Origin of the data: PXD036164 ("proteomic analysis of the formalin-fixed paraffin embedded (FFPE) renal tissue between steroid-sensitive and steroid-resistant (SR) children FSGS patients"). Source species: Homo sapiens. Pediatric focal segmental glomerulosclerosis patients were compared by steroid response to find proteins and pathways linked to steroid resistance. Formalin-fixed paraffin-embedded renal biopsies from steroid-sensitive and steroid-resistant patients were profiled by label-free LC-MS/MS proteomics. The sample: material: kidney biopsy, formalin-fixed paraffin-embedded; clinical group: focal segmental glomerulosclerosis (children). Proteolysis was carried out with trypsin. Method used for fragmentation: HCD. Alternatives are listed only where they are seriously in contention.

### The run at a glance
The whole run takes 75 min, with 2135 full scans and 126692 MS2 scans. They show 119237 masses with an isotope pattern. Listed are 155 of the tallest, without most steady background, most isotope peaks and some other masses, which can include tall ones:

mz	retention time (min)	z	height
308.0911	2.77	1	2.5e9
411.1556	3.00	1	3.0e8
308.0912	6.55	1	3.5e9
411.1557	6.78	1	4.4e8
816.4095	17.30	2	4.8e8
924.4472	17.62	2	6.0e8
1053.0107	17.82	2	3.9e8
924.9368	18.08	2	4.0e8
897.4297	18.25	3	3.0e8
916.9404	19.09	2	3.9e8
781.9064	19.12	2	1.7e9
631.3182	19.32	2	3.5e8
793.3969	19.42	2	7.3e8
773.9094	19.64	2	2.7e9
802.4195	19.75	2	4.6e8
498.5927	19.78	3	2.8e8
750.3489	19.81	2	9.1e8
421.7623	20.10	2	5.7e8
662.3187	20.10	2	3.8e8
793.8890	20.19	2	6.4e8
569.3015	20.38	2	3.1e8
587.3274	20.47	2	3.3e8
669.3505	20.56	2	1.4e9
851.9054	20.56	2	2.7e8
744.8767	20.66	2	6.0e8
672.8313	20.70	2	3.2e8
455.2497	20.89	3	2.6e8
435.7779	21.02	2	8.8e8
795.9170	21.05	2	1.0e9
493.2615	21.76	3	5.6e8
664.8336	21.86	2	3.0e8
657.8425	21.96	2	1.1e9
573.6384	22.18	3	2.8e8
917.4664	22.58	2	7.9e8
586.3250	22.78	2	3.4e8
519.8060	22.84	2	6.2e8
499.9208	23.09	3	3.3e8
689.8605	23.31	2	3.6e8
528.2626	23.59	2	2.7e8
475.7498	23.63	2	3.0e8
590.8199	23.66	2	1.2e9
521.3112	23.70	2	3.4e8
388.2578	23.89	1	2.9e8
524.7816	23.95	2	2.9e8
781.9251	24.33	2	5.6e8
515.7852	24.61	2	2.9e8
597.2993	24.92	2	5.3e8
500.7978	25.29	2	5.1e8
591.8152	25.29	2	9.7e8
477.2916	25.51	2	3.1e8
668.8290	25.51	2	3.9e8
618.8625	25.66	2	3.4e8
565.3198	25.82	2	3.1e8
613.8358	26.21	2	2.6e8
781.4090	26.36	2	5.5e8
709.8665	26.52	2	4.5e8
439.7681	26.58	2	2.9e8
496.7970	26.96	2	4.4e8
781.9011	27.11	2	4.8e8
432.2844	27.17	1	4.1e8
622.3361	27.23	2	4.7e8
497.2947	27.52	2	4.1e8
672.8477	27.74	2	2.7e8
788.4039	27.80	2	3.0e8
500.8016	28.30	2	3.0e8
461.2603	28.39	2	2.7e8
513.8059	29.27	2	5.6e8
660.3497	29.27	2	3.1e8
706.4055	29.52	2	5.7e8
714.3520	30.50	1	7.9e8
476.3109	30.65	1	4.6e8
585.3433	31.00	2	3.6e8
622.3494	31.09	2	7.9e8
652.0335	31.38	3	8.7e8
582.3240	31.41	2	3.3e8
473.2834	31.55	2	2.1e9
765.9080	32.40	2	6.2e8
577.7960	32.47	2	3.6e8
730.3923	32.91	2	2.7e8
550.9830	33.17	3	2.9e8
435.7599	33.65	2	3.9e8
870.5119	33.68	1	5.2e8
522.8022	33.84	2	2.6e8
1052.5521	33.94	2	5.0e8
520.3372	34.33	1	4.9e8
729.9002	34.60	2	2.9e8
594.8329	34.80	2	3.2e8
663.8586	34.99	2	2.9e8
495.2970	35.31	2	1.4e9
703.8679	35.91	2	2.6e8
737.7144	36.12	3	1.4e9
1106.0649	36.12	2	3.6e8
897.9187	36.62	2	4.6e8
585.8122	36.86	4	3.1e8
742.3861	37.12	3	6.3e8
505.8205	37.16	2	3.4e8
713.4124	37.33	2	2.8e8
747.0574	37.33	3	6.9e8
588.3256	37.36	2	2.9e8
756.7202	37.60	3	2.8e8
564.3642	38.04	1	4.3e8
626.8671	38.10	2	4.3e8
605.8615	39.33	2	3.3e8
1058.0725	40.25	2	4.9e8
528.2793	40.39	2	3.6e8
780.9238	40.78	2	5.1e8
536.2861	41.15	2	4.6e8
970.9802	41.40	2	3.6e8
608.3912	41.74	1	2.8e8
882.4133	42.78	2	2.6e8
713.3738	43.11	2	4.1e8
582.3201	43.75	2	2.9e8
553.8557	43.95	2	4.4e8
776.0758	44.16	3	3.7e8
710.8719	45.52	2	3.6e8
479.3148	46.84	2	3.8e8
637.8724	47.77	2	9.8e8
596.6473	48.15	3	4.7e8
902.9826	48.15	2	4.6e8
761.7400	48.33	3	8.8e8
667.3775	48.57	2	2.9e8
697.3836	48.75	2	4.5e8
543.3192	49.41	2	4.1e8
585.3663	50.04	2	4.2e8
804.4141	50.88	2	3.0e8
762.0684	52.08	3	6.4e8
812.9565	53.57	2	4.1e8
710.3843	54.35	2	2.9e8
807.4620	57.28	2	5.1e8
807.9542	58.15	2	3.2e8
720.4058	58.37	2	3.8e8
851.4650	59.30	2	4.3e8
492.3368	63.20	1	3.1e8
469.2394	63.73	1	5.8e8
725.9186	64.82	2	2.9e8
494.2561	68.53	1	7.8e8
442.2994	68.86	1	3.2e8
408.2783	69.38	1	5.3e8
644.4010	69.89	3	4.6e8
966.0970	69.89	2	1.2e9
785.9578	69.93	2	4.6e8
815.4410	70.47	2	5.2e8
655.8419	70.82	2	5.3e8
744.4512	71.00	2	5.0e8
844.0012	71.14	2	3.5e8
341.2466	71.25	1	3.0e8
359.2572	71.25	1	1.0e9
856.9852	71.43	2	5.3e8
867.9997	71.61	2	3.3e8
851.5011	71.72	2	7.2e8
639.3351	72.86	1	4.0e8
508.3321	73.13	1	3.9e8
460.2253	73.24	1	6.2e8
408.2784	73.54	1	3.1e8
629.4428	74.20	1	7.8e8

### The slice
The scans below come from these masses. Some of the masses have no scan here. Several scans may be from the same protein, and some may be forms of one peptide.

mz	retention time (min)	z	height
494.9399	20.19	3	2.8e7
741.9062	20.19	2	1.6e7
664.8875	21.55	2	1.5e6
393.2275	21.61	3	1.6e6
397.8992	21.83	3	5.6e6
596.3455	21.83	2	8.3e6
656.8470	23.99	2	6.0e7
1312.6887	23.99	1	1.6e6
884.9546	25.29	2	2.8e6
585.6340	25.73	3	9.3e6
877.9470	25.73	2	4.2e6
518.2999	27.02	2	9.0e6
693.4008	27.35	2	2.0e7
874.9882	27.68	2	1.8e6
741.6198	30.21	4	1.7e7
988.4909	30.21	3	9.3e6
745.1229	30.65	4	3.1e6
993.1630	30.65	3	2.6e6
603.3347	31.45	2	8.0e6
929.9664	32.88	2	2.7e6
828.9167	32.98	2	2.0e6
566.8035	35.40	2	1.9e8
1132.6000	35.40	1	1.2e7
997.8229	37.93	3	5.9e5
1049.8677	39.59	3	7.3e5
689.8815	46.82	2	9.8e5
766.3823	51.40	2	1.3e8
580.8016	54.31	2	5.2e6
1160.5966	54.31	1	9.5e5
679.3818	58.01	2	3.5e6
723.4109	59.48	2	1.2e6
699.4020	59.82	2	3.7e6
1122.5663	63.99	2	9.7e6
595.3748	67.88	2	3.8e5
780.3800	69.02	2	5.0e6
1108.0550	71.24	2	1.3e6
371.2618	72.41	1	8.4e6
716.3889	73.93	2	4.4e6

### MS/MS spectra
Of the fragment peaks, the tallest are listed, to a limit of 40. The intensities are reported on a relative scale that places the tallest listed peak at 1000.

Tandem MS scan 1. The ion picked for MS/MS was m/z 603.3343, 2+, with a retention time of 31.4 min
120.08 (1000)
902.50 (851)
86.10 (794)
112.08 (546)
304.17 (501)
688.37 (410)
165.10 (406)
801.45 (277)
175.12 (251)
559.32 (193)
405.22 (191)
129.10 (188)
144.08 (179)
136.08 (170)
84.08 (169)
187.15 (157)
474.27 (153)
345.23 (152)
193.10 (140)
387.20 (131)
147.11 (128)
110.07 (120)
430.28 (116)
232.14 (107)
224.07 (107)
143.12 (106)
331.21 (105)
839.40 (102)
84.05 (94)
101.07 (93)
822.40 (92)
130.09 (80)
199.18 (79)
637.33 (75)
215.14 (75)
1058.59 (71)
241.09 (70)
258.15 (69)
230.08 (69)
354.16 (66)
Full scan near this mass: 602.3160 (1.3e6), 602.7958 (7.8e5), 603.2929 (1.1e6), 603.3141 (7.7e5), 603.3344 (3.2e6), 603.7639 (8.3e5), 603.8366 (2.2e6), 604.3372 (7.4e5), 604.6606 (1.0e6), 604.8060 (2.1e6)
Fragment annotation:
imm E-H2O 84.05
imm L/I 86.10
imm F 120.08
y1 175.12
y2 232.14
b2 304.17
y3 331.21
b3-H2O 387.20
b3 405.22
y4 430.28
y5 559.32
y6 688.37
y7 801.45
y8 902.50
y9 1058.59
Call: FK[Formyl]TIEEVVGR
ID confidence: fairly confident, 85%
Other possibilities: [Formyl]-FKTIEEVVGR (doubtful, 5%)
The site of the modification is ambiguous.

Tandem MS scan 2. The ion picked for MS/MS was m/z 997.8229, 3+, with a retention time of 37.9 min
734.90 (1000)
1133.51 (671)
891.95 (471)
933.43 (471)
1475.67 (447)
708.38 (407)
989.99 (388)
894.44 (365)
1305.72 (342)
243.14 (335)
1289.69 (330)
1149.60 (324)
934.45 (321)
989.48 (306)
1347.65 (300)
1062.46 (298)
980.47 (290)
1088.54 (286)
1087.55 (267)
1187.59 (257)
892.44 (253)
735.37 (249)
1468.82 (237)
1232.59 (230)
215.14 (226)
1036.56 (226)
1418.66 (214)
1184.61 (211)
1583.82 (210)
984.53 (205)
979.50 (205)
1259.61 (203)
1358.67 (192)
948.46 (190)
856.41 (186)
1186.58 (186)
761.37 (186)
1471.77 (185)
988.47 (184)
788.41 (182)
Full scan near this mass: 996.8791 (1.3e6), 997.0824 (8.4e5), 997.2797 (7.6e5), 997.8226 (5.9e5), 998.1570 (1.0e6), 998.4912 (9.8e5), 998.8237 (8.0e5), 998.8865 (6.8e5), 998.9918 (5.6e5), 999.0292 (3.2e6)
Fragment annotation:
y6 761.37
b7 788.41
y8 933.43
y9 1062.46
y10 1133.51
b12 1259.61
b13 1358.67
b14 1471.77
Call: KTFPTVNPSTGEVIC[Carbamidomethyl]QVAEGDKEDVDK[Formyl]
ID confidence: doubtful, 30%
Other possibilities: KTFPTVNPSTGEVIC[Carbamidomethyl]QVAEGDK[Formyl]EDVDK (doubtful, 5%)
The site of the modification is ambiguous.

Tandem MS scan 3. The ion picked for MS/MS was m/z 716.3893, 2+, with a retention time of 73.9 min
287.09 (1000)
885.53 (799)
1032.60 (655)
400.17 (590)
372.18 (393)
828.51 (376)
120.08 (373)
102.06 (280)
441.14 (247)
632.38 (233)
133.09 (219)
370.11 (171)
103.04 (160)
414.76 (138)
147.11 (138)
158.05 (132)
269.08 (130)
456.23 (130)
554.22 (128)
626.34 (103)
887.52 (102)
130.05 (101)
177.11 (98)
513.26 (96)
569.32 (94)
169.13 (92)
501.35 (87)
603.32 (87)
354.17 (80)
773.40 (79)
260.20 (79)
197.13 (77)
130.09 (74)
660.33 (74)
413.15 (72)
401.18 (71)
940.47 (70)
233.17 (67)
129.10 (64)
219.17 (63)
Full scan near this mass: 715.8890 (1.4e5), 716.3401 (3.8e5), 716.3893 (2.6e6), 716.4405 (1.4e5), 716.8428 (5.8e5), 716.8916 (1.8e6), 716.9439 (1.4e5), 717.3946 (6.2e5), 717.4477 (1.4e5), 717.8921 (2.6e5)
Fragment annotation:
imm E 102.06
imm F 120.08
y1-H2O 129.10
a1 130.05
y1-NH3 130.09
y1 147.11
b1 158.05
internal-PV-CO 169.13
internal-PV 197.13
y2 260.20
b2-H2O 269.08
b2 287.09
a3 372.18
b3 400.17
y7++ 414.76
internal-PVMQ 456.23
internal-PVMQI 569.32
y5 632.38
y7 828.51
y8 885.53
y9 1032.60
Call: [Formyl]-EEIFGPVMQILK
ID confidence: fairly confident, 90%
Other possibilities: none close

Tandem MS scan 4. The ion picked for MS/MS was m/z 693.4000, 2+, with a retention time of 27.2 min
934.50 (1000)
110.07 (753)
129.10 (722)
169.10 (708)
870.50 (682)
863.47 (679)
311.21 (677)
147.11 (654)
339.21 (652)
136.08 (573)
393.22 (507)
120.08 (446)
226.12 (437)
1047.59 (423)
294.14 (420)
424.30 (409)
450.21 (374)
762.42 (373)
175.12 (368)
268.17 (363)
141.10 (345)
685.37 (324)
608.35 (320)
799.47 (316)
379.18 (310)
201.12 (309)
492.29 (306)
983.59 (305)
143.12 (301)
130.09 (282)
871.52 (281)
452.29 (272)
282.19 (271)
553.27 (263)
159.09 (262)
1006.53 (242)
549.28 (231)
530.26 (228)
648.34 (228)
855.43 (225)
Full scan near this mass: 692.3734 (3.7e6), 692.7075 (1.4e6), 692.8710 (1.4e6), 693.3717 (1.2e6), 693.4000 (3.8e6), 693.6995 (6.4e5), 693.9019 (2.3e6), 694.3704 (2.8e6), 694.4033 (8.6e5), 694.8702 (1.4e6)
Fragment annotation:
y1-H2O 129.10
y1-NH3 130.09
a2 143.12
y1 147.11
internal-GPA 226.12
b3 268.17
a4 311.21
b4 339.21
y3 393.22
a5 424.30
b5 452.29
y4 492.29
y12++ 608.35
y7 762.42
y8-CH4SO 799.47
y8 863.47
y9-CH4SO 870.50
y9 934.50
y10-CH4SO 983.59
y10 1047.59
Call: LGPALATGNVVVM[Oxidation]K
ID confidence: confident, 99%
Other possibilities: none close

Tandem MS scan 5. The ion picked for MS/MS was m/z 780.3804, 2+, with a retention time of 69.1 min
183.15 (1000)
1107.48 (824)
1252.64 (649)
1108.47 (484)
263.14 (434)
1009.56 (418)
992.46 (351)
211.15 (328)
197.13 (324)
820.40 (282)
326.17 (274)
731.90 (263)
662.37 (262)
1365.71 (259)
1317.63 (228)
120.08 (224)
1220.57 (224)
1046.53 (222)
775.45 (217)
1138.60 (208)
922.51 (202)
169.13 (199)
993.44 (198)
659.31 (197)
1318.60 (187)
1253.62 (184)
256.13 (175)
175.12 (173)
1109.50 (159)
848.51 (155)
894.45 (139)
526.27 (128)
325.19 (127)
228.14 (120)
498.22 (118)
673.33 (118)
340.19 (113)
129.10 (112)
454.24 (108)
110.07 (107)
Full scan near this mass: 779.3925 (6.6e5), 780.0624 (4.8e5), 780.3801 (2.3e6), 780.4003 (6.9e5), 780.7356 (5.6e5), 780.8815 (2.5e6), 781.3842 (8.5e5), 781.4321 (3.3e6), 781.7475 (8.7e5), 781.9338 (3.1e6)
Fragment annotation:
imm F 120.08
y1 175.12
internal-PID 326.17
b3 340.19
internal-PIDGD 498.22
y4 526.27
y11++ 659.31
y5 673.33
y6 820.40
y8 992.46
y9 1107.48
y10 1220.57
y11 1317.63
Call: [Formyl]-TIPIDGDFFSYTR
ID confidence: fairly confident, 85%
Other possibilities: none close

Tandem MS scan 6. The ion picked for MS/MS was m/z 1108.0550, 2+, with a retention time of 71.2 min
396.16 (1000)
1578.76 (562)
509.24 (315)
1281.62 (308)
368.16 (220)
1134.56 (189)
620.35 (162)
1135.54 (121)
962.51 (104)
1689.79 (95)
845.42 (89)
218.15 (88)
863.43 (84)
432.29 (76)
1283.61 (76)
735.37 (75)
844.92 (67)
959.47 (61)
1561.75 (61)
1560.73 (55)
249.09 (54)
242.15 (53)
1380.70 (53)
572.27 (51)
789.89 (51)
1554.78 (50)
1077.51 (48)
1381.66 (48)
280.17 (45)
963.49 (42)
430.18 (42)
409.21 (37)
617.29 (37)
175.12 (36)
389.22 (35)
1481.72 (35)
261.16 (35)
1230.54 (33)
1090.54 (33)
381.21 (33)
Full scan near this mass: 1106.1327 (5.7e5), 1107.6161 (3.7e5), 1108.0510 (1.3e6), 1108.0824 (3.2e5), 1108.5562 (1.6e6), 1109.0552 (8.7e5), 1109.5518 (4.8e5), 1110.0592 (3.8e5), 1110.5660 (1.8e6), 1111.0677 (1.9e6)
Fragment annotation:
y2 218.15
internal-IQ 242.15
b2 249.09
internal-FI 261.16
a3 368.16
internal-FIQ 389.22
b3 396.16
y4 432.29
b4 509.24
internal-PTVFGD 617.29
y6 620.35
y7 735.37
y15++ 789.89
y16-H2O++ 844.92
y8-H2O 845.42
y8 863.43
y9 962.51
y10 1077.51
y11 1134.56
y12 1281.62
y13 1380.70
y14 1481.72
y15-NH3 1561.75
y15 1578.76
y16-NH3 1689.79
Call: [Formyl]-GYFIQPTVFGDVQDGMTIAK
ID confidence: fairly confident, 90%
Other possibilities: none close

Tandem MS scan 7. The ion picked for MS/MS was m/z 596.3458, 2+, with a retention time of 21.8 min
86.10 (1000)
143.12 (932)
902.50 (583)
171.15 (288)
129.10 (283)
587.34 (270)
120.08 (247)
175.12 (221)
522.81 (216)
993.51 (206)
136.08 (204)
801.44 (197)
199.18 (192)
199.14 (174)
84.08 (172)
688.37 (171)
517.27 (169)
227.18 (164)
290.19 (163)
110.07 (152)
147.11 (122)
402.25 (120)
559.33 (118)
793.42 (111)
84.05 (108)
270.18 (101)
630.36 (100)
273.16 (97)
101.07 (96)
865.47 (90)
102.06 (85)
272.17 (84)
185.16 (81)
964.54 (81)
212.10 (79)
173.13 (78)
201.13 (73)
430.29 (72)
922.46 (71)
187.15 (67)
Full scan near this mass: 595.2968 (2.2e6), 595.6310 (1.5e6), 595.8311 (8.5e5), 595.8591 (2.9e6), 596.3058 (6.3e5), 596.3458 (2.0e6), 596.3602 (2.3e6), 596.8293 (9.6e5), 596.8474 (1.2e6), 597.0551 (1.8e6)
Against scan 1, this peptide measures about 13.98 Da lighter. Shared peaks include that scan's y1, y5, y6, y7 and y8. Moved by the same mass: scan 1's b2 to 290.19.
Fragment annotation:
imm E-H2O 84.05
imm L/I 86.10
imm E 102.06
imm F 120.08
internal-VV-CO 171.15
y1 175.12
internal-VV 199.14
b2-NH3 273.16
b2 290.19
y9++ 522.81
y5 559.33
precursor-H2O++ 587.34
y6 688.37
y7 801.44
y8 902.50
Call: FK[Methyl]TIEEVVGR
ID confidence: fairly confident, 90%
Other possibilities: none close

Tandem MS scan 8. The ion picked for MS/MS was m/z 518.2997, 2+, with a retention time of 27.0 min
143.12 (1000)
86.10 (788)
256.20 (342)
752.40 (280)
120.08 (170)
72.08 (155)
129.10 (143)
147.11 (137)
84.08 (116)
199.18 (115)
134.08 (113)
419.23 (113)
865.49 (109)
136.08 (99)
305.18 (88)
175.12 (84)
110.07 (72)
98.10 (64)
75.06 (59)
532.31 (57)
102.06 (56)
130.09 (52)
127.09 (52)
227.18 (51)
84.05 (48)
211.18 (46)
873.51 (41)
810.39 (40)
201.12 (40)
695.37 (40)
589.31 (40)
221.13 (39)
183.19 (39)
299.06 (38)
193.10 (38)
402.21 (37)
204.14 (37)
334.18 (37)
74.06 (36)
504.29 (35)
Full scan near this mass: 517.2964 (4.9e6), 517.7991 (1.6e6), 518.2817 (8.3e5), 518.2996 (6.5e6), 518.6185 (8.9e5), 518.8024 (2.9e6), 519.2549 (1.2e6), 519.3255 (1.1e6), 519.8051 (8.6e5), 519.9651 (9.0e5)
Fragment annotation:
imm T 74.06
imm K-NH3 84.08
imm L/I 86.10
y1-H2O 129.10
y1-NH3 130.09
imm Y 136.08
a1 143.12
y1 147.11
y2 204.14
a2 256.20
y3 305.18
internal-LGY 334.18
y4-NH3 402.21
y4 419.23
b4 504.29
y5 532.31
y6 695.37
y7 752.40
y8 865.49
Call: [Carbamidomethyl]-ILGYINTGK
ID confidence: fairly confident, 90%
Other possibilities: none close

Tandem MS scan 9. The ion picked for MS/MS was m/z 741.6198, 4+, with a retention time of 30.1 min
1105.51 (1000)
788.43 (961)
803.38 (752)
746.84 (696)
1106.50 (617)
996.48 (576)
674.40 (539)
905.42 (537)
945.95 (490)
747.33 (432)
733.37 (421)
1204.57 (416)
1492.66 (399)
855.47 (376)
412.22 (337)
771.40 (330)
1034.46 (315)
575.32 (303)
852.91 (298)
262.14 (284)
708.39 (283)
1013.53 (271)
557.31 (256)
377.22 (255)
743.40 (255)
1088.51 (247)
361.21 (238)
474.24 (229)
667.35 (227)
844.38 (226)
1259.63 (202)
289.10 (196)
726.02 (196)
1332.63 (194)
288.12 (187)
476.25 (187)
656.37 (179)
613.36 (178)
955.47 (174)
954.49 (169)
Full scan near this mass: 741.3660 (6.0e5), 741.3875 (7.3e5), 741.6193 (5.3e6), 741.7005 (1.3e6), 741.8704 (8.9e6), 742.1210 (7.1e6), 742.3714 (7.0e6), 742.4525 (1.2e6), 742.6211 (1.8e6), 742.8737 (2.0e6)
Fragment annotation:
y2 262.14
internal-TGE 288.12
internal-C[Carbamidomethyl]Q 289.10
y3 361.21
b3 377.22
internal-PTVN 412.22
b5-H2O 557.31
b5 575.32
b6-H2O 656.37
b6 674.40
y20+++ 726.02
y6 733.37
y13++ 746.84
b7-NH3 771.40
b7 788.43
y14++ 803.38
y15-NH3++ 844.38
y15++ 852.91
y8 905.42
y17++ 945.95
b9-H2O 954.49
b9-NH3 955.47
y18++ 996.48
y9 1034.46
y20++ 1088.51
y10 1105.51
y11 1204.57
b12 1259.63
y12 1332.63
y13 1492.66
Call: KTFPTVNPSTGEVIC[Carbamidomethyl]QVAEGDKEDVDK
ID confidence: confident, 99%
Other possibilities: none close

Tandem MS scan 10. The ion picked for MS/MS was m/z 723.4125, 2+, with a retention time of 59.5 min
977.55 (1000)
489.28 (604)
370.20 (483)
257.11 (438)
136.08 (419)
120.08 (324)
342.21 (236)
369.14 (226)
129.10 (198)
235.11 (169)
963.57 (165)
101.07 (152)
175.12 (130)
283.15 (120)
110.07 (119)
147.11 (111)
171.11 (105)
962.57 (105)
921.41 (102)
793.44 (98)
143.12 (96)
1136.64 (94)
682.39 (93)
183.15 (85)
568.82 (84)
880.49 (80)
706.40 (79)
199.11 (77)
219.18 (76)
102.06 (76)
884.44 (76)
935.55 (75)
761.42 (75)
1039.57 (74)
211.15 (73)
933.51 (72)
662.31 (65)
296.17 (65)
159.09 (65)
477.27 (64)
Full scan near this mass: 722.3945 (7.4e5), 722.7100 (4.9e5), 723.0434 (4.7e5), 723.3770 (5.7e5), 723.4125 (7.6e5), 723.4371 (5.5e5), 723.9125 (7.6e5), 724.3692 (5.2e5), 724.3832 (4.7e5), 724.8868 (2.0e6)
Fragment annotation:
imm E 102.06
internal-PT-CO 171.11
y1 175.12
internal-IP-CO 183.15
internal-PT 199.11
internal-IP 211.15
b2 257.11
a3 342.21
y9++ 489.28
y6 682.39
y8 880.49
y9 977.55
Call: [Formyl]-VELVPPTPAEIPR
ID confidence: fairly confident, 85%
Other possibilities: none close

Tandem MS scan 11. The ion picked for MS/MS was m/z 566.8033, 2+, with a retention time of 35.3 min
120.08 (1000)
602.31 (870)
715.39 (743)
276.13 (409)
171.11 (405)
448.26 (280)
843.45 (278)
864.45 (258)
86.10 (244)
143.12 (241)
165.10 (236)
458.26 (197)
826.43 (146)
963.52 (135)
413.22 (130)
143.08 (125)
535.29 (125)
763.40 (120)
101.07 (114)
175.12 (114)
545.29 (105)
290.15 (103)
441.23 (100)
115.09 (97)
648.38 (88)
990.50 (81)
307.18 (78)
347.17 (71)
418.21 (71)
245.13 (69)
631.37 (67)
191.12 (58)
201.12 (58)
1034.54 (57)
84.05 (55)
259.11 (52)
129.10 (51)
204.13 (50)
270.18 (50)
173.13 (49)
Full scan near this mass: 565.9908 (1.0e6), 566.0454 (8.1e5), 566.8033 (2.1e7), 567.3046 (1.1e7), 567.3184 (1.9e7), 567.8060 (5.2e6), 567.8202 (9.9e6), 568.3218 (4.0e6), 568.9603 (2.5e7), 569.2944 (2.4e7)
Fragment annotation:
imm Q-NH3 84.05
imm L/I 86.10
imm Q 101.07
a2 115.09
imm F 120.08
b2 143.08
y1 175.12
internal-FQ 276.13
b3 290.15
internal-AFQ 347.17
y7-H2O++ 413.22
b4 418.21
y3-NH3 441.23
y3 458.26
y4 545.29
y5 602.31
y6 715.39
y7-NH3 826.43
y7 843.45
y8 990.50
Call: AAFQLGSPWR
ID confidence: confident, 99%
Other possibilities: none close
Further peaks fit a co-eluting peptide: VAVTDLSPFGK, 2+, precursor 567.32. Ions: b2 171.11, b3 270.18, y4 448.26, y5 535.29, y7 763.40, y8 864.45, y9 963.52

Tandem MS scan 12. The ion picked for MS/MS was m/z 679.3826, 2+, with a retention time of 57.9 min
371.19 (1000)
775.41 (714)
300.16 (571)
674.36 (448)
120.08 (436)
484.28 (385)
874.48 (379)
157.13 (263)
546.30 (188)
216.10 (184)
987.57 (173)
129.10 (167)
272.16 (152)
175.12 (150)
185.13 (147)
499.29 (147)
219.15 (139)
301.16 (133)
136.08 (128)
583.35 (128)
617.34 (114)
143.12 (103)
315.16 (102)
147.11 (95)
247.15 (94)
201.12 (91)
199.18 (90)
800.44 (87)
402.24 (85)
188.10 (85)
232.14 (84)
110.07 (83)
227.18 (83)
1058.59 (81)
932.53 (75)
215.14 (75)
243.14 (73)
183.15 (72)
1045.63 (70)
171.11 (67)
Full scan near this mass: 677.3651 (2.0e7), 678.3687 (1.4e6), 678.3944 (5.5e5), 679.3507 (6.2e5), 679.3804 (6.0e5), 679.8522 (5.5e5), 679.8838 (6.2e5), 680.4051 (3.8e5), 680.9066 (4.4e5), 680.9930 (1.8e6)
Fragment annotation:
internal-GI-CO 143.12
internal-AL-CO 157.13
internal-GI 171.11
y1 175.12
internal-AL 185.13
internal-VT 201.12
internal-AGS 216.10
y2 232.14
a3 272.16
b3 300.16
b4 371.19
y4 402.24
b5 484.28
y6 546.30
b6 583.35
y7 617.34
y8 674.36
y9 775.41
y10 874.48
y11 987.57
y12 1058.59
Call: [Formyl]-SALALVTGAGSGIGR
ID confidence: fairly confident, 90%
Other possibilities: none close

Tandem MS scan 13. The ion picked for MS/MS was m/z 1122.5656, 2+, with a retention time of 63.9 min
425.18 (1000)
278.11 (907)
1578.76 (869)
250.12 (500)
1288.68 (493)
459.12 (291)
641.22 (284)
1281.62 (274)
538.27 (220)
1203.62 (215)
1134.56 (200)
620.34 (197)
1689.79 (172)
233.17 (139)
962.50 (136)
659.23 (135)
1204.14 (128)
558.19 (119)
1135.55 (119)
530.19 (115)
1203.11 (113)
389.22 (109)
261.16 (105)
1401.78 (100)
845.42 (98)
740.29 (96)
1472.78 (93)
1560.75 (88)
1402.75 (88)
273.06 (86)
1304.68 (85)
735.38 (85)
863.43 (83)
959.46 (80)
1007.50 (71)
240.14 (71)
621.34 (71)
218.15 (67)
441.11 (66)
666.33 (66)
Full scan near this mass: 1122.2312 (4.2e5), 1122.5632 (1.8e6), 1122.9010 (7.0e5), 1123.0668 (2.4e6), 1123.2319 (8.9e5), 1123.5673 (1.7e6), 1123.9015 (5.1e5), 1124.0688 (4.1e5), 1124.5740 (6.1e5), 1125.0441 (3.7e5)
Compared with scan 6, the neutral mass is about 29.02 Da heavier. Recurring here: scan 6's y2, y6, y7, y8, y9, y11 and y12. Moved by the same mass: that scan's b2 to 278.11, b3 to 425.18, b4 to 538.27.
Fragment annotation:
y2 218.15
internal-FI-CO 233.17
a2 250.12
internal-FI 261.16
b2 278.11
internal-FIQ 389.22
b3 425.18
b4 538.27
y6 620.34
b5 666.33
y7 735.38
y8-H2O 845.42
y8 863.43
y9 962.50
y11 1134.56
y12 1281.62
Call: [Carbamidomethyl]-GYFIQPTVFGDVQDGMTIAK
ID confidence: leaning, 75%
Other possibilities: none close

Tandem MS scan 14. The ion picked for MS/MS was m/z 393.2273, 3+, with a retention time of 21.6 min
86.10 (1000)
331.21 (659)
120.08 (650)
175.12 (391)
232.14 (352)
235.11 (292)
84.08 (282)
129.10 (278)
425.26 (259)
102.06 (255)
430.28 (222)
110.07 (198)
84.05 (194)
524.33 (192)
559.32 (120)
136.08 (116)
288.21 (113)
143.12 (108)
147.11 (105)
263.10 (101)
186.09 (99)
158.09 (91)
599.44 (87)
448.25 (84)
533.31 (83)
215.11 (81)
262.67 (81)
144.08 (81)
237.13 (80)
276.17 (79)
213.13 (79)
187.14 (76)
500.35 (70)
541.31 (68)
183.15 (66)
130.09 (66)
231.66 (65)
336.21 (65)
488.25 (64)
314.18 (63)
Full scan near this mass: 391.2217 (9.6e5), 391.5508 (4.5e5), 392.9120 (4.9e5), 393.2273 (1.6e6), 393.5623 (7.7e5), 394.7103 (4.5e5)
Against scan 7, the neutral mass is about 14.02 Da lighter. Shared peaks include scan 7's y1 and y5. Shifted by that mass: that scan's b2 to 276.17.
Fragment annotation:
imm E-H2O 84.05
imm K-NH3 84.08
imm L/I 86.10
imm E 102.06
imm F 120.08
y1-NH3 158.09
y1 175.12
y2 232.14
b2 276.17
y3-NH3 314.18
y3 331.21
y4 430.28
y5-H2O 541.31
y5 559.32
Call: FKTIEEVVGR
ID confidence: confident, 98%
Other possibilities: none close

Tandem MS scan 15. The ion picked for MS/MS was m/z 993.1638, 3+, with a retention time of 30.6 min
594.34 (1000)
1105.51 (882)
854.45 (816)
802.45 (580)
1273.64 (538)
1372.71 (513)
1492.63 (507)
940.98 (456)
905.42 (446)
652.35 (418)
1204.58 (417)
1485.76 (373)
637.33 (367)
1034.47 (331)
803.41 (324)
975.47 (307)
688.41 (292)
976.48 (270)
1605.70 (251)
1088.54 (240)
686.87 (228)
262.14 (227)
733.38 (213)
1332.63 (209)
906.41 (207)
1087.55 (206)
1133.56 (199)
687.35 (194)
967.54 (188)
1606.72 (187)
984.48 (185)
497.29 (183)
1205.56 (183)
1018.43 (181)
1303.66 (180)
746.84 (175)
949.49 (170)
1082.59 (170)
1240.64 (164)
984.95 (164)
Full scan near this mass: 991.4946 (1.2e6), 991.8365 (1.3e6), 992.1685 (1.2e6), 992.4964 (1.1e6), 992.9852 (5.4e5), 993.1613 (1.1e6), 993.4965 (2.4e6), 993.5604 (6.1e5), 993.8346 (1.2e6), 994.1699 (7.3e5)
Fragment annotation:
y2 262.14
b12++ 637.33
b13++ 686.87
b6 688.41
y6 733.38
y13++ 746.84
b7 802.45
y8 905.42
y9 1034.47
y10 1105.51
y11 1204.58
b12 1273.64
y12 1332.63
b13 1372.71
y13 1492.63
Call: K[Methyl]TFPTVNPSTGEVIC[Carbamidomethyl]QVAEGDKEDVDK
ID confidence: doubtful, 35%
Other possibilities: none close

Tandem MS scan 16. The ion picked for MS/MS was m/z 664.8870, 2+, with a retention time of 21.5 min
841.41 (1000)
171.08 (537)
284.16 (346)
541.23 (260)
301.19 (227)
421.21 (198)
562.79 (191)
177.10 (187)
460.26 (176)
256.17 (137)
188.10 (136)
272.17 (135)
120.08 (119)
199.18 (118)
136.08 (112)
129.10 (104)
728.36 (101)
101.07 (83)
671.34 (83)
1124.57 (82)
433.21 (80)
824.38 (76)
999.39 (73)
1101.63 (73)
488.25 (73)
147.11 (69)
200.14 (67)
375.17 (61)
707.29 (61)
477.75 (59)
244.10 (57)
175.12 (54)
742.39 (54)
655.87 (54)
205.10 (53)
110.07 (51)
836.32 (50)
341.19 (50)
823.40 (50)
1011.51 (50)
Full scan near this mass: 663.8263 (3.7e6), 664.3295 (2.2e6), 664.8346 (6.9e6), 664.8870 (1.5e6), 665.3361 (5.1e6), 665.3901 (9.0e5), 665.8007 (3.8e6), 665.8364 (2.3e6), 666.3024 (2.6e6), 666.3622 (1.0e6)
Fragment annotation:
imm Q 101.07
y1-H2O 129.10
y1 147.11
a2 200.14
y4 460.26
precursor-H2O++ 655.87
y10 1101.63
Call: INATEVLKQQGK
ID confidence: fairly confident, 90%
Other possibilities: none close

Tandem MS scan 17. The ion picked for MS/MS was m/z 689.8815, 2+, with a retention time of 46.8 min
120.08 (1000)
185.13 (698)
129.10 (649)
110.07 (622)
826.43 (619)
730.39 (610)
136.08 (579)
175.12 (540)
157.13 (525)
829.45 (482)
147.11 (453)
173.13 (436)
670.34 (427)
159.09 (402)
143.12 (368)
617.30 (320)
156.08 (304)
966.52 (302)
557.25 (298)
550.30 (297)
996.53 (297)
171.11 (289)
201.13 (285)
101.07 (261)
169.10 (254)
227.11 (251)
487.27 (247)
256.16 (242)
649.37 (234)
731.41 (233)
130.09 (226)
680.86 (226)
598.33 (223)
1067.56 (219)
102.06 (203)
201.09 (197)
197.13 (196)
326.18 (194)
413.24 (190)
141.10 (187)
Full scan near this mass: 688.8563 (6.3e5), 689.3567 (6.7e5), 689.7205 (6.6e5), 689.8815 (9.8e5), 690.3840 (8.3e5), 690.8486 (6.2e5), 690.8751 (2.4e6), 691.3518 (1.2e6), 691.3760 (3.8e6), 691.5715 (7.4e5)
Fragment annotation:
imm E 102.06
imm H 110.07
a2 171.11
y1 175.12
b4 413.24
b5 550.30
y6 617.30
b6 649.37
precursor-H2O++ 680.86
y7 730.39
y8 829.45
y9 966.52
y10 1067.56
Call: [Formyl]-LGITHVLNAAEGR
ID confidence: leaning, 75%
Other possibilities: LGIT[Formyl]HVLNAAEGR (doubtful, 10%)
The site of the modification is ambiguous.

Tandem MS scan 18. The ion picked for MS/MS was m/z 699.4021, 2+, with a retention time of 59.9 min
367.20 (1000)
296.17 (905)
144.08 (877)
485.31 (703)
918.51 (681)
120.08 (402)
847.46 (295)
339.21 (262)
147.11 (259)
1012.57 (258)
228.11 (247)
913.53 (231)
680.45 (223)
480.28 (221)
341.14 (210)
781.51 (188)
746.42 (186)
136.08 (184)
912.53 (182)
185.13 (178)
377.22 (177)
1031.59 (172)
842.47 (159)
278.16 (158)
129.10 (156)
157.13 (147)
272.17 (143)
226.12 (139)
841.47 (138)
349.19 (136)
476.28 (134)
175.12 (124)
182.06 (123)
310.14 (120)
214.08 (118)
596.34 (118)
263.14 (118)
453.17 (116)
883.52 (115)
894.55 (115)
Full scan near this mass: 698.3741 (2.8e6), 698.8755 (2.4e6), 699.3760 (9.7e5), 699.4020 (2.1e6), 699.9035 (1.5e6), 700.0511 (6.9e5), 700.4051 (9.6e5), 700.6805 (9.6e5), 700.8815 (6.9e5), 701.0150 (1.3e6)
Fragment annotation:
y1-H2O 129.10
y1 147.11
internal-AL-CO 157.13
internal-AL 185.13
internal-GPA 226.12
y2 278.16
b3 296.17
b4-H2O 349.19
b4 367.20
y3 377.22
b5 480.28
y7 746.42
y8 847.46
y9 918.51
y10 1031.59
Call: [Formyl]-LGPALATGNVVVMK
ID confidence: fairly confident, 90%
Other possibilities: none close

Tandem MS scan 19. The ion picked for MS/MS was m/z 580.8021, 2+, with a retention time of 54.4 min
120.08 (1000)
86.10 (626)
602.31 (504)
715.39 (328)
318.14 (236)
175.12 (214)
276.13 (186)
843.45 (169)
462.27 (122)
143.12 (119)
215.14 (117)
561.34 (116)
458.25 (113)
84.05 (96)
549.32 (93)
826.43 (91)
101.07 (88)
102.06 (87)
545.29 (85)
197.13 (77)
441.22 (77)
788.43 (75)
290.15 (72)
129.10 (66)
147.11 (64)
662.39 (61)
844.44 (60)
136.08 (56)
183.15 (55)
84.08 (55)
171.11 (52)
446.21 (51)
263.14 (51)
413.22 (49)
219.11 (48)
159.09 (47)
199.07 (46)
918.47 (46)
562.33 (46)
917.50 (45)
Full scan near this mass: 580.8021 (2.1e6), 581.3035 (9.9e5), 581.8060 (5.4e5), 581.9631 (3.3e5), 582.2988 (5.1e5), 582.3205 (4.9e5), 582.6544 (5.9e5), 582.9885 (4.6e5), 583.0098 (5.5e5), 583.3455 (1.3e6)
Relative to scan 11, the neutral mass is about 28.00 Da heavier. The peaks in common include scan 11's y1, y3, y4, y5, y6 and y7. Moved by the same mass: that scan's b3 to 318.14, b4 to 446.21.
Fragment annotation:
imm Q-NH3 84.05
imm L/I 86.10
imm Q 101.07
imm F 120.08
internal-LG-CO 143.12
imm W 159.09
internal-LG 171.11
y1 175.12
internal-AF 219.11
internal-FQ 276.13
a3 290.15
b3 318.14
y7-H2O++ 413.22
y3-NH3 441.22
b4 446.21
y3 458.25
y4 545.29
y5 602.31
y6 715.39
y7-NH3 826.43
y7 843.45
Call: [Formyl]-AAFQLGSPWR
ID confidence: fairly confident, 85%
Other possibilities: none close

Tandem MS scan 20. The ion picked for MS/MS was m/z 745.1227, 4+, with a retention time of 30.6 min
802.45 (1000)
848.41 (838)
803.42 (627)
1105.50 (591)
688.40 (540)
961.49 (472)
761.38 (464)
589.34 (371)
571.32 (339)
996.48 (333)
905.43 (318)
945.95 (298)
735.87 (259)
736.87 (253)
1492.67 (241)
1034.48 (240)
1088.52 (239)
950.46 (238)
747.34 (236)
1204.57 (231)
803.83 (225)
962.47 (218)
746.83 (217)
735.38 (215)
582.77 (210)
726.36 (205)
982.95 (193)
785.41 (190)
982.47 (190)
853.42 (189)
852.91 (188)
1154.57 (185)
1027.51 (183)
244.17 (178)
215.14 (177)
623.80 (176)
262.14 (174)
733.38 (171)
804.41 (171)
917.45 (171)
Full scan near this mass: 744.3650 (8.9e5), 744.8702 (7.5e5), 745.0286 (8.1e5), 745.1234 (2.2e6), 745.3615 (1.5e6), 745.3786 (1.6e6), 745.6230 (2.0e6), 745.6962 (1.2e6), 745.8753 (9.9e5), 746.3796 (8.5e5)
Compared with scan 9, the neutral mass is about 14.01 Da heavier. The peaks in common include scan 9's y10, y11, y13, y13++, y15++, y17++, y18++ and y20++. Moved by the same mass: scan 9's b5 to 589.34, b6 to 688.40, b7 to 802.45.
Fragment annotation:
b2 244.17
y2 262.14
b5-H2O 571.32
b5 589.34
b6 688.40
y6 733.38
y13++ 746.83
y13++ iso1 747.34
b7-NH3 785.41
b7 802.45
y7 848.41
y15++ 852.91
y8 905.43
y17++ 945.95
y18++ 996.48
y9 1034.48
y20++ 1088.52
y10 1105.50
y11 1204.57
y13 1492.67
Call: K[Methyl]TFPTVNPSTGEVIC[Carbamidomethyl]QVAEGDKEDVDK
ID confidence: fairly confident, 85%
Other possibilities: none close

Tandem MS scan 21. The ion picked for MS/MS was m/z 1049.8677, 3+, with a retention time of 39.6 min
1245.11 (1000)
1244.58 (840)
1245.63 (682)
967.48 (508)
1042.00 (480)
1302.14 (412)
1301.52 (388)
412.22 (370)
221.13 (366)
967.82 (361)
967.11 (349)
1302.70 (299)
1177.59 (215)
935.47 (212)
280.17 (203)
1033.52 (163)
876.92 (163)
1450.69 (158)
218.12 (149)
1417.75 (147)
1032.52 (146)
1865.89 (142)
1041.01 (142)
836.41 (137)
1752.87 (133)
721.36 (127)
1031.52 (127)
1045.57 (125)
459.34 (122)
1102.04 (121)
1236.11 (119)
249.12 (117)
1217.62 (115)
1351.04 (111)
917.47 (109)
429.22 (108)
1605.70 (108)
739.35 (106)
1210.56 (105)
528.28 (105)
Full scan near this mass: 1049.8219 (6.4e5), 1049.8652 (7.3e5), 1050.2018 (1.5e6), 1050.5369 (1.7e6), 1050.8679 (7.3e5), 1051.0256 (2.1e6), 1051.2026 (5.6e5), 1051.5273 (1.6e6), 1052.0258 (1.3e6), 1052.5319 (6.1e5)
Fragment annotation: nothing assigned
Call: unassigned

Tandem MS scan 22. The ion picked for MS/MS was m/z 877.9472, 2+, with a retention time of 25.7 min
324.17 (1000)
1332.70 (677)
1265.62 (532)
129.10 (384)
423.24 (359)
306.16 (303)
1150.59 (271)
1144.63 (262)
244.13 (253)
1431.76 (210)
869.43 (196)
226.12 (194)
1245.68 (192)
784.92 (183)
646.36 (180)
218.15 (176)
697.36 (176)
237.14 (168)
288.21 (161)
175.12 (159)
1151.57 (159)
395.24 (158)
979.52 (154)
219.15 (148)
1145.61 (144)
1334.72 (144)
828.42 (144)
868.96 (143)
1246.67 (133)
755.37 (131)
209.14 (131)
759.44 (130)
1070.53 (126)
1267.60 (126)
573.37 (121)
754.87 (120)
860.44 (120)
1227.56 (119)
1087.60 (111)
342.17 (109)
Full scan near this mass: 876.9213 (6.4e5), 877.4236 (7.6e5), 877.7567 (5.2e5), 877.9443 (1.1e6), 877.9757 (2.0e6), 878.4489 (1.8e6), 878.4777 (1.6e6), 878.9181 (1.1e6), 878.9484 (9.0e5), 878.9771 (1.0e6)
Fragment annotation:
y1 175.12
a2 219.15
y2 288.21
y6 646.36
y13++ 697.36
y14++ 754.87
y14++ iso1 755.37
y7 759.44
precursor-NH3++ 869.43
y9 979.52
y11 1150.59
y12 1265.62
b12 1267.60
Call: VFDKDGNGYISAAELR
ID confidence: confident, 99%
Other possibilities: none close

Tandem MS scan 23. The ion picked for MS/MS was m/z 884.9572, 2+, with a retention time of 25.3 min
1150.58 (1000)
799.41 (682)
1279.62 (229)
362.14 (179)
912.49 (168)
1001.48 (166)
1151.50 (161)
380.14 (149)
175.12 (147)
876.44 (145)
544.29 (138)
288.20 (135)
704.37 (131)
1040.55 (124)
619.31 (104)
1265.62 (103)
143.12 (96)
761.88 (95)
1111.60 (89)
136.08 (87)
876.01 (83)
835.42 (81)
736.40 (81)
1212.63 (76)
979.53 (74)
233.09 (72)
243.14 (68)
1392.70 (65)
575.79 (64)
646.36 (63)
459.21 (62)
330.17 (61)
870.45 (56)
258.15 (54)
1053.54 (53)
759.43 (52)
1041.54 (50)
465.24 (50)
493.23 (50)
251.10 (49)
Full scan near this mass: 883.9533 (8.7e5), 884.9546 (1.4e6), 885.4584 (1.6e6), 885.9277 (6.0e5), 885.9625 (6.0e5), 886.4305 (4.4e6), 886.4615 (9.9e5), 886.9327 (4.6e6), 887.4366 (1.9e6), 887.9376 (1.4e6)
Fragment annotation: nothing assigned
Call: no confident match

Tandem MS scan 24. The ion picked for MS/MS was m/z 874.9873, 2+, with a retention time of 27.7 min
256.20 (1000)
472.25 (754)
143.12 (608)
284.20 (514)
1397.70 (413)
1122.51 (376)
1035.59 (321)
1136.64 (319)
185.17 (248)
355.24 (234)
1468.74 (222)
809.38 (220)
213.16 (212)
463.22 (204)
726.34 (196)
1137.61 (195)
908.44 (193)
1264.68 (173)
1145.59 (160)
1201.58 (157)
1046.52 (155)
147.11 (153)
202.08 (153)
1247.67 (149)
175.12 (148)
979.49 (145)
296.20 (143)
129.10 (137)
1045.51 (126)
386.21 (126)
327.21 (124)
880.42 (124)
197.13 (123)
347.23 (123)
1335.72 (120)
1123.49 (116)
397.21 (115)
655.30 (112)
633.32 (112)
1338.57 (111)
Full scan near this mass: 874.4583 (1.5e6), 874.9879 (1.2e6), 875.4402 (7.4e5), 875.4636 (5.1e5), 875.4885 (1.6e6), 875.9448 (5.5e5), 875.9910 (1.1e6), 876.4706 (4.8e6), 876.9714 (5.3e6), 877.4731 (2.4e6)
Fragment annotation:
y1-H2O 129.10
y1 147.11
a2 185.17
b2 213.16
b3 327.21
y3 347.23
b4-NH3 397.21
y9 1035.59
y10 1136.64
y11-NH3 1247.67
y11 1264.68
y12 1335.72
Call: IVNSAQTGSFK[Formyl]QLTVK
ID confidence: leaning, 75%
Other possibilities: IVNSAQTGS[Formyl]FKQLTVK (doubtful, 5%)
The site of the modification is ambiguous.

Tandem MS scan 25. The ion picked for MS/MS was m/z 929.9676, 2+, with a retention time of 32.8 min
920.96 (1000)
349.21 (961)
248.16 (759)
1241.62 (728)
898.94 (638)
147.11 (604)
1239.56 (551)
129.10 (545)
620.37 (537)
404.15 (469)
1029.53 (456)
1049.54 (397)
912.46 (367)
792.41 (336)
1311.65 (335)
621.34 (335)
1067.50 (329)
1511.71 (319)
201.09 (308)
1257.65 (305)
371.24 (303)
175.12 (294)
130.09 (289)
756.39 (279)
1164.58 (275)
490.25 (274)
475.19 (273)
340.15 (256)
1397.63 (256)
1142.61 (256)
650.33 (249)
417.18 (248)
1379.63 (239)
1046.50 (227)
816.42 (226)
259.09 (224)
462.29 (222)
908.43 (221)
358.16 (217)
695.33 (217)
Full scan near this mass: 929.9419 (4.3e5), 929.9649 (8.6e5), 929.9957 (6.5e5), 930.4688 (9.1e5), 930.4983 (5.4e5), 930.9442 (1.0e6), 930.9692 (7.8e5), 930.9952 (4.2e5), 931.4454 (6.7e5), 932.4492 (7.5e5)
Fragment annotation:
y1-H2O 129.10
y1-NH3 130.09
y1 147.11
b2 201.09
y2 248.16
y3 349.21
b4-H2O 417.18
y4 462.29
y6 620.37
b6 695.33
y14++ 756.39
y8 792.41
precursor-H2O++ 920.96
y10 1049.54
b9 1067.50
y11 1164.58
b11 1239.56
y12 1311.65
b13-H2O 1379.63
b13 1397.63
Call: EAFSLFDK[Methyl]DGDGTITTK
ID confidence: leaning, 70%
Other possibilities: EAFSLFDKD[Methyl]GDGTITTK (doubtful, 20%)
The site of the modification is ambiguous.

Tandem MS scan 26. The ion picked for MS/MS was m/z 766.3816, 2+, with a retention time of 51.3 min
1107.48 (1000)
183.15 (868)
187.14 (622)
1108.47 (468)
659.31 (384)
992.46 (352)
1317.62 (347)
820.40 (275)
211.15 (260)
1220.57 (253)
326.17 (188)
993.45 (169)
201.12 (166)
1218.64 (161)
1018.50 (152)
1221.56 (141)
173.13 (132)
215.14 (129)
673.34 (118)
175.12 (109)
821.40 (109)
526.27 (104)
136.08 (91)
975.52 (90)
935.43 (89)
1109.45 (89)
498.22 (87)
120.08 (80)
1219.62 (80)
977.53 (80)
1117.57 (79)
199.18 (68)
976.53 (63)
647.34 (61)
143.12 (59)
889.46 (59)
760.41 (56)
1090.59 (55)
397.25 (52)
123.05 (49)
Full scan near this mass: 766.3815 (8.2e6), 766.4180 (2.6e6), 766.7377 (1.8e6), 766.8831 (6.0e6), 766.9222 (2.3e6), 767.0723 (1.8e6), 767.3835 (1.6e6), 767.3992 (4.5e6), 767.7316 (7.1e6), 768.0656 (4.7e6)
Relative to scan 5, the neutral mass is about 28.00 Da lighter. The peaks in common include that scan's y4, y5, y6, y8, y9, y10, y11 and y11++.
Fragment annotation:
imm F 120.08
imm Y 136.08
y1 175.12
internal-IP-CO 183.15
a2 187.14
internal-IP 211.15
b2 215.14
internal-PID 326.17
internal-PIDGD 498.22
y4 526.27
y11++ 659.31
y5 673.34
y6 820.40
y7 935.43
y8 992.46
y9 1107.48
y10 1220.57
y11 1317.62
Call: TIPIDGDFFSYTR
ID confidence: confident, 99%
Other possibilities: none close

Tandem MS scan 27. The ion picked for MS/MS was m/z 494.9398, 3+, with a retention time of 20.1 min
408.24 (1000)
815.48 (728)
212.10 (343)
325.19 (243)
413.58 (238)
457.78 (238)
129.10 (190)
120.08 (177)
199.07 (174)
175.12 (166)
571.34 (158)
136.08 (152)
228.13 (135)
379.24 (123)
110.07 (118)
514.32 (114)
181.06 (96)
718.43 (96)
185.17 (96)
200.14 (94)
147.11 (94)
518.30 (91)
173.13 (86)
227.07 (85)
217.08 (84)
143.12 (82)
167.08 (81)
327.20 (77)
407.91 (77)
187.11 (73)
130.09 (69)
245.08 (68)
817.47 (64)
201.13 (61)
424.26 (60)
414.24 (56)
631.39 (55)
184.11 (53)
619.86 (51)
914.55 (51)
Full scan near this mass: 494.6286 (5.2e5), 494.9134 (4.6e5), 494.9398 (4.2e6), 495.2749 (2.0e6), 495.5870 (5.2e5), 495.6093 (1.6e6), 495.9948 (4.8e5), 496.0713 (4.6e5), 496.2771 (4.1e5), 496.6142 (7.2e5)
Fragment annotation:
internal-SI-CO 173.13
y1 175.12
internal-PN-CO 184.11
internal-SI 201.13
internal-PN 212.10
a2 217.08
b2-H2O 227.07
internal-NL 228.13
b2 245.08
internal-PNL 325.19
internal-NLV 327.20
y7++ 408.24
y11+++ 413.58
y3-NH3 414.24
internal-PNLV 424.26
y8++ 457.78
y9++ 514.32
y4 518.30
y10++ 571.34
y11++ 619.86
y5 631.39
y6 718.43
y7 815.48
y8 914.55
Call: EDPNLVPSISNK[Methyl]R
ID confidence: fairly confident, 85%
Other possibilities: none close

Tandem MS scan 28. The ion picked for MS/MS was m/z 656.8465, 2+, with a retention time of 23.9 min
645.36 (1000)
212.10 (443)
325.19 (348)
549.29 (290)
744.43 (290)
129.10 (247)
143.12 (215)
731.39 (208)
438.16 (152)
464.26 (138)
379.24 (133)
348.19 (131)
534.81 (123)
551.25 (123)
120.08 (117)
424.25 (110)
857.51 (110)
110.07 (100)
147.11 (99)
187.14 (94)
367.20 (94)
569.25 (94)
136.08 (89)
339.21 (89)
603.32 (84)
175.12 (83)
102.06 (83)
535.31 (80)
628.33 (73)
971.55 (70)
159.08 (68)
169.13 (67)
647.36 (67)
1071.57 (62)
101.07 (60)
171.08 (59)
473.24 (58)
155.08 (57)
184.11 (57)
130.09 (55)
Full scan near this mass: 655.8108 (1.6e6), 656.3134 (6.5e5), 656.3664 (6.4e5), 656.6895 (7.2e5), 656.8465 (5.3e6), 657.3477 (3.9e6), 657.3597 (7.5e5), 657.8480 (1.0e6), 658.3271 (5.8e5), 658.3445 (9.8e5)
Against scan 27, this peptide measures about 170.12 Da lighter. Shifted by that mass, divided by the ion's charge: that scan's y4 to 348.19 (y3 here), y7 to 645.36 (y6 here), y8 to 744.43 (y7 here), y11++ to 534.81 (y10++ here).
Fragment annotation:
a1 102.06
y1-H2O 129.10
y1-NH3 130.09
y1 147.11
internal-PN-CO 184.11
internal-PN 212.10
internal-PNL 325.19
y3 348.19
b4-H2O 438.16
y10++ 534.81
b5-H2O 551.25
b5 569.25
y6-NH3 628.33
y6 645.36
y7 744.43
y8 857.51
y9 971.55
Call: EDPNLVPSISNK
ID confidence: confident, 99%
Other possibilities: none close

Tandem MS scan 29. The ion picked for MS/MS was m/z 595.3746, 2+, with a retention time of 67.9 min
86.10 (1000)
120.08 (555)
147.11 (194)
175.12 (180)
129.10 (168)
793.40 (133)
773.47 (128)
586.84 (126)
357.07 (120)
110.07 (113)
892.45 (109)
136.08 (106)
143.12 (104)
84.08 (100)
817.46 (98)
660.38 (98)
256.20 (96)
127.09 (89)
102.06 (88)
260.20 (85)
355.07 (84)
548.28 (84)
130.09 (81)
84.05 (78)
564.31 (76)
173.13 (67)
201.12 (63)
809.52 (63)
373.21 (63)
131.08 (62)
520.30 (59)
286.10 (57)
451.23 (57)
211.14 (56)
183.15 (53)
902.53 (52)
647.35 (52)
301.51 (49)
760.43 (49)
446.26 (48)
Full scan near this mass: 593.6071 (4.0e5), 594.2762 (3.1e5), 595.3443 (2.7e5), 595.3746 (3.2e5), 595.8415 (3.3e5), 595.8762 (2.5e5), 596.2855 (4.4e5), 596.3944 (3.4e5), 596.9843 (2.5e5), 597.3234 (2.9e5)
Fragment annotation:
a1 84.05
imm K-NH3 84.08
imm L/I 86.10
imm H 110.07
y1-H2O 129.10
y1-NH3 130.09
y1 147.11
y2 260.20
b5 548.28
b6 647.35
b7 760.43
b8 817.46
Call: [Gln->pyro-Glu]-QSVLHVLGILK
ID confidence: confident, 99%
Other possibilities: none close

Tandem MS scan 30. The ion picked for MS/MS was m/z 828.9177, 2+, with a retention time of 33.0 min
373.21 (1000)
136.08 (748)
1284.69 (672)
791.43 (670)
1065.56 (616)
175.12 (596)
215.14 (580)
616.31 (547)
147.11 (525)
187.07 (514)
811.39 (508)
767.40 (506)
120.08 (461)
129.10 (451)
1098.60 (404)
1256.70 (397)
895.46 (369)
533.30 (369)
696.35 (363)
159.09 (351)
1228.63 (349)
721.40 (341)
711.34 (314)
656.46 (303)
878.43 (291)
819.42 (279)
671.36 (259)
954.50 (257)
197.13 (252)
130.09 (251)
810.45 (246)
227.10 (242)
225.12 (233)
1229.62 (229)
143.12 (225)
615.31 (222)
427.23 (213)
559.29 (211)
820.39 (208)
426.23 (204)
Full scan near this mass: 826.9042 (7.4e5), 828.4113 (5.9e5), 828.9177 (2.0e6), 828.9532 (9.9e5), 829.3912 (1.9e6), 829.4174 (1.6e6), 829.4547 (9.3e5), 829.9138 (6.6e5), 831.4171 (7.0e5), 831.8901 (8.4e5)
Fragment annotation:
y1-H2O 129.10
y1-NH3 130.09
imm Y 136.08
y1 147.11
a2 215.14
b2-H2O 225.12
y4 533.30
y5 696.35
y6 767.40
precursor-NH3++ 820.39
y7-NH3 878.43
y7 895.46
y9 1065.56
y10 1228.63
Call: ELGEYGLQAYTE[Carbamidomethyl]VK
ID confidence: leaning, 70%
Other possibilities: none close

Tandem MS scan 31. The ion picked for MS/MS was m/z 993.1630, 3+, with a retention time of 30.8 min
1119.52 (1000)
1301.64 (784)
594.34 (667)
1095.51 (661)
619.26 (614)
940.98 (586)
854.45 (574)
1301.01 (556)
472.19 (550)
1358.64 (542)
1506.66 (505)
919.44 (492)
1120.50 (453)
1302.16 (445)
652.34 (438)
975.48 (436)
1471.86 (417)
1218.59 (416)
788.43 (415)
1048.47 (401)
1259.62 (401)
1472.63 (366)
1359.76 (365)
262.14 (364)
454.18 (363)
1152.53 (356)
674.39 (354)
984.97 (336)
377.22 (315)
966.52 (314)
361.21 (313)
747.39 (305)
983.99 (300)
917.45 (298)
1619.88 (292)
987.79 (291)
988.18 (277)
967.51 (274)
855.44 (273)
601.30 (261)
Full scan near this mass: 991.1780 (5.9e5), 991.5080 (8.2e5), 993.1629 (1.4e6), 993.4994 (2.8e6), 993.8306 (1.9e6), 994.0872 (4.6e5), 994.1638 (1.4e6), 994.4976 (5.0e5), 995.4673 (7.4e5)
Fragment annotation:
y2 262.14
y3 361.21
b3 377.22
b6 674.39
y6 747.39
b7 788.43
y8 919.44
y9 1048.47
y20++ 1095.51
y10 1119.52
y21++ 1152.53
y11 1218.59
b12 1259.62
b25++ 1358.64
y13 1506.66
Call: KTFPTVNPSTGEVIC[Carbamidomethyl]QVAEGDK[Methyl]EDVDK
ID confidence: doubtful, 20%
Other possibilities: KTFPTVNPSTGEVIC[Carbamidomethyl]QVAEGDKE[Methyl]DVDK (doubtful, 10%); KTFPTVNPSTGEVIC[Carbamidomethyl]QVAEGDKED[Methyl]VDK (doubtful, 5%)
The site of the modification is ambiguous.

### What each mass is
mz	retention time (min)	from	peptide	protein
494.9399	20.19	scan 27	EDPNLVPSISNK[Methyl]R	COX5B
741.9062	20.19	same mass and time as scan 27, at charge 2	EDPNLVPSISNK[Methyl]R	COX5B
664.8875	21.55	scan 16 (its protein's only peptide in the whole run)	INATEVLKQQGK	RC3H2 (rests on one peptide)
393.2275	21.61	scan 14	FKTIEEVVGR	ALDH2
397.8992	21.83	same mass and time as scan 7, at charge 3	FK[Methyl]TIEEVVGR	ALDH2
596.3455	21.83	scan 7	FK[Methyl]TIEEVVGR	ALDH2
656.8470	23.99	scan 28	EDPNLVPSISNK	COX5B
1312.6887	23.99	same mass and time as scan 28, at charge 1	EDPNLVPSISNK	COX5B
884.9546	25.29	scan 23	unlabelled	-
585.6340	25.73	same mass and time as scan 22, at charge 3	VFDKDGNGYISAAELR	CALM1
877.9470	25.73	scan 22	VFDKDGNGYISAAELR	CALM1
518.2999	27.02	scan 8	[Carbamidomethyl]-ILGYINTGK	ALDH2
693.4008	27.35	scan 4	LGPALATGNVVVM[Oxidation]K	ALDH2
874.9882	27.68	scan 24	IVNSAQTGSFK[Formyl]QLTVK (site uncertain)	ATP5MG
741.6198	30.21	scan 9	KTFPTVNPSTGEVIC[Carbamidomethyl]QVAEGDKEDVDK	ALDH2
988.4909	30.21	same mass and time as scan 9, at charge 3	KTFPTVNPSTGEVIC[Carbamidomethyl]QVAEGDKEDVDK	ALDH2
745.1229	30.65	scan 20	K[Methyl]TFPTVNPSTGEVIC[Carbamidomethyl]QVAEGDKEDVDK	ALDH2
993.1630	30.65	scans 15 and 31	K[Methyl]TFPTVNPSTGEVIC[Carbamidomethyl]QVAEGDKEDVDK (only a guess)	ALDH2, if the peptide is right
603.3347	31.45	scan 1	FK[Formyl]TIEEVVGR (site uncertain)	ALDH2
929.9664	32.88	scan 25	EAFSLFDK[Methyl]DGDGTITTK (site uncertain)	CALM1
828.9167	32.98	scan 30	ELGEYGLQAYTE[Carbamidomethyl]VK (uncertain)	ALDH2, if the peptide is right
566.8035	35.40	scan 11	AAFQLGSPWR	ALDH2
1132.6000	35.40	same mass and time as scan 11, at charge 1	AAFQLGSPWR	ALDH2
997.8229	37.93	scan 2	KTFPTVNPSTGEVIC[Carbamidomethyl]QVAEGDKEDVDK[Formyl] (only a guess)	ALDH2, if the peptide is right
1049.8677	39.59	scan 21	unlabelled	-
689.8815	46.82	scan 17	[Formyl]-LGITHVLNAAEGR (site uncertain)	DUSP3
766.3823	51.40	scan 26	TIPIDGDFFSYTR	ALDH2
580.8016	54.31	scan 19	[Formyl]-AAFQLGSPWR	ALDH2
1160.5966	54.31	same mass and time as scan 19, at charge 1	[Formyl]-AAFQLGSPWR	ALDH2
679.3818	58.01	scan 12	[Formyl]-SALALVTGAGSGIGR	HSD17B8
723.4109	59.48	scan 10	[Formyl]-VELVPPTPAEIPR	ATP5MG (or a close relative)
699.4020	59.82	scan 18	[Formyl]-LGPALATGNVVVMK	ALDH2
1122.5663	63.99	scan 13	[Carbamidomethyl]-GYFIQPTVFGDVQDGMTIAK (uncertain)	ALDH2, if the peptide is right
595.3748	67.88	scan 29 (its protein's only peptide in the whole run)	[Gln->pyro-Glu]-QSVLHVLGILK	ZNFX1 (rests on one peptide)
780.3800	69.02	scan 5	[Formyl]-TIPIDGDFFSYTR	ALDH2
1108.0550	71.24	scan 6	[Formyl]-GYFIQPTVFGDVQDGMTIAK	ALDH2
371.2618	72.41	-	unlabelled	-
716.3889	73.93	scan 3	[Formyl]-EEIFGPVMQILK	ALDH2

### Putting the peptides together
- Scans 1, 3, 4, 5, 6, 7, 8, 9, 11, 14, 18, 19, 20 and 26: 8 peptides of Aldehyde dehydrogenase, mitochondrial (ALDH2, P05091). These scans cover residues 52-78, 85-94, 160-172, 196-209, 370-378 and 395-436 of its 517 residues. Scans 2, 13, 15, 30 and 31 may belong here too.
- Scans 10 and 24: 2 peptides of ATP synthase F(0) complex subunit g, mitochondrial (ATP5MG, O75964). These scans cover residues 36-48 and 56-71 of its 103 residues. 1 of the peptides could also come from a close relative.
- Scans 22 and 25: 2 peptides of Calmodulin-1 (CALM1, P0DP23). These scans cover residues 15-31 and 92-107 of its 149 residues.
- Scans 27 and 28: 2 peptides of Cytochrome c oxidase subunit 5B, mitochondrial (COX5B, P10606). These scans cover residues 75-87 of its 129 residues.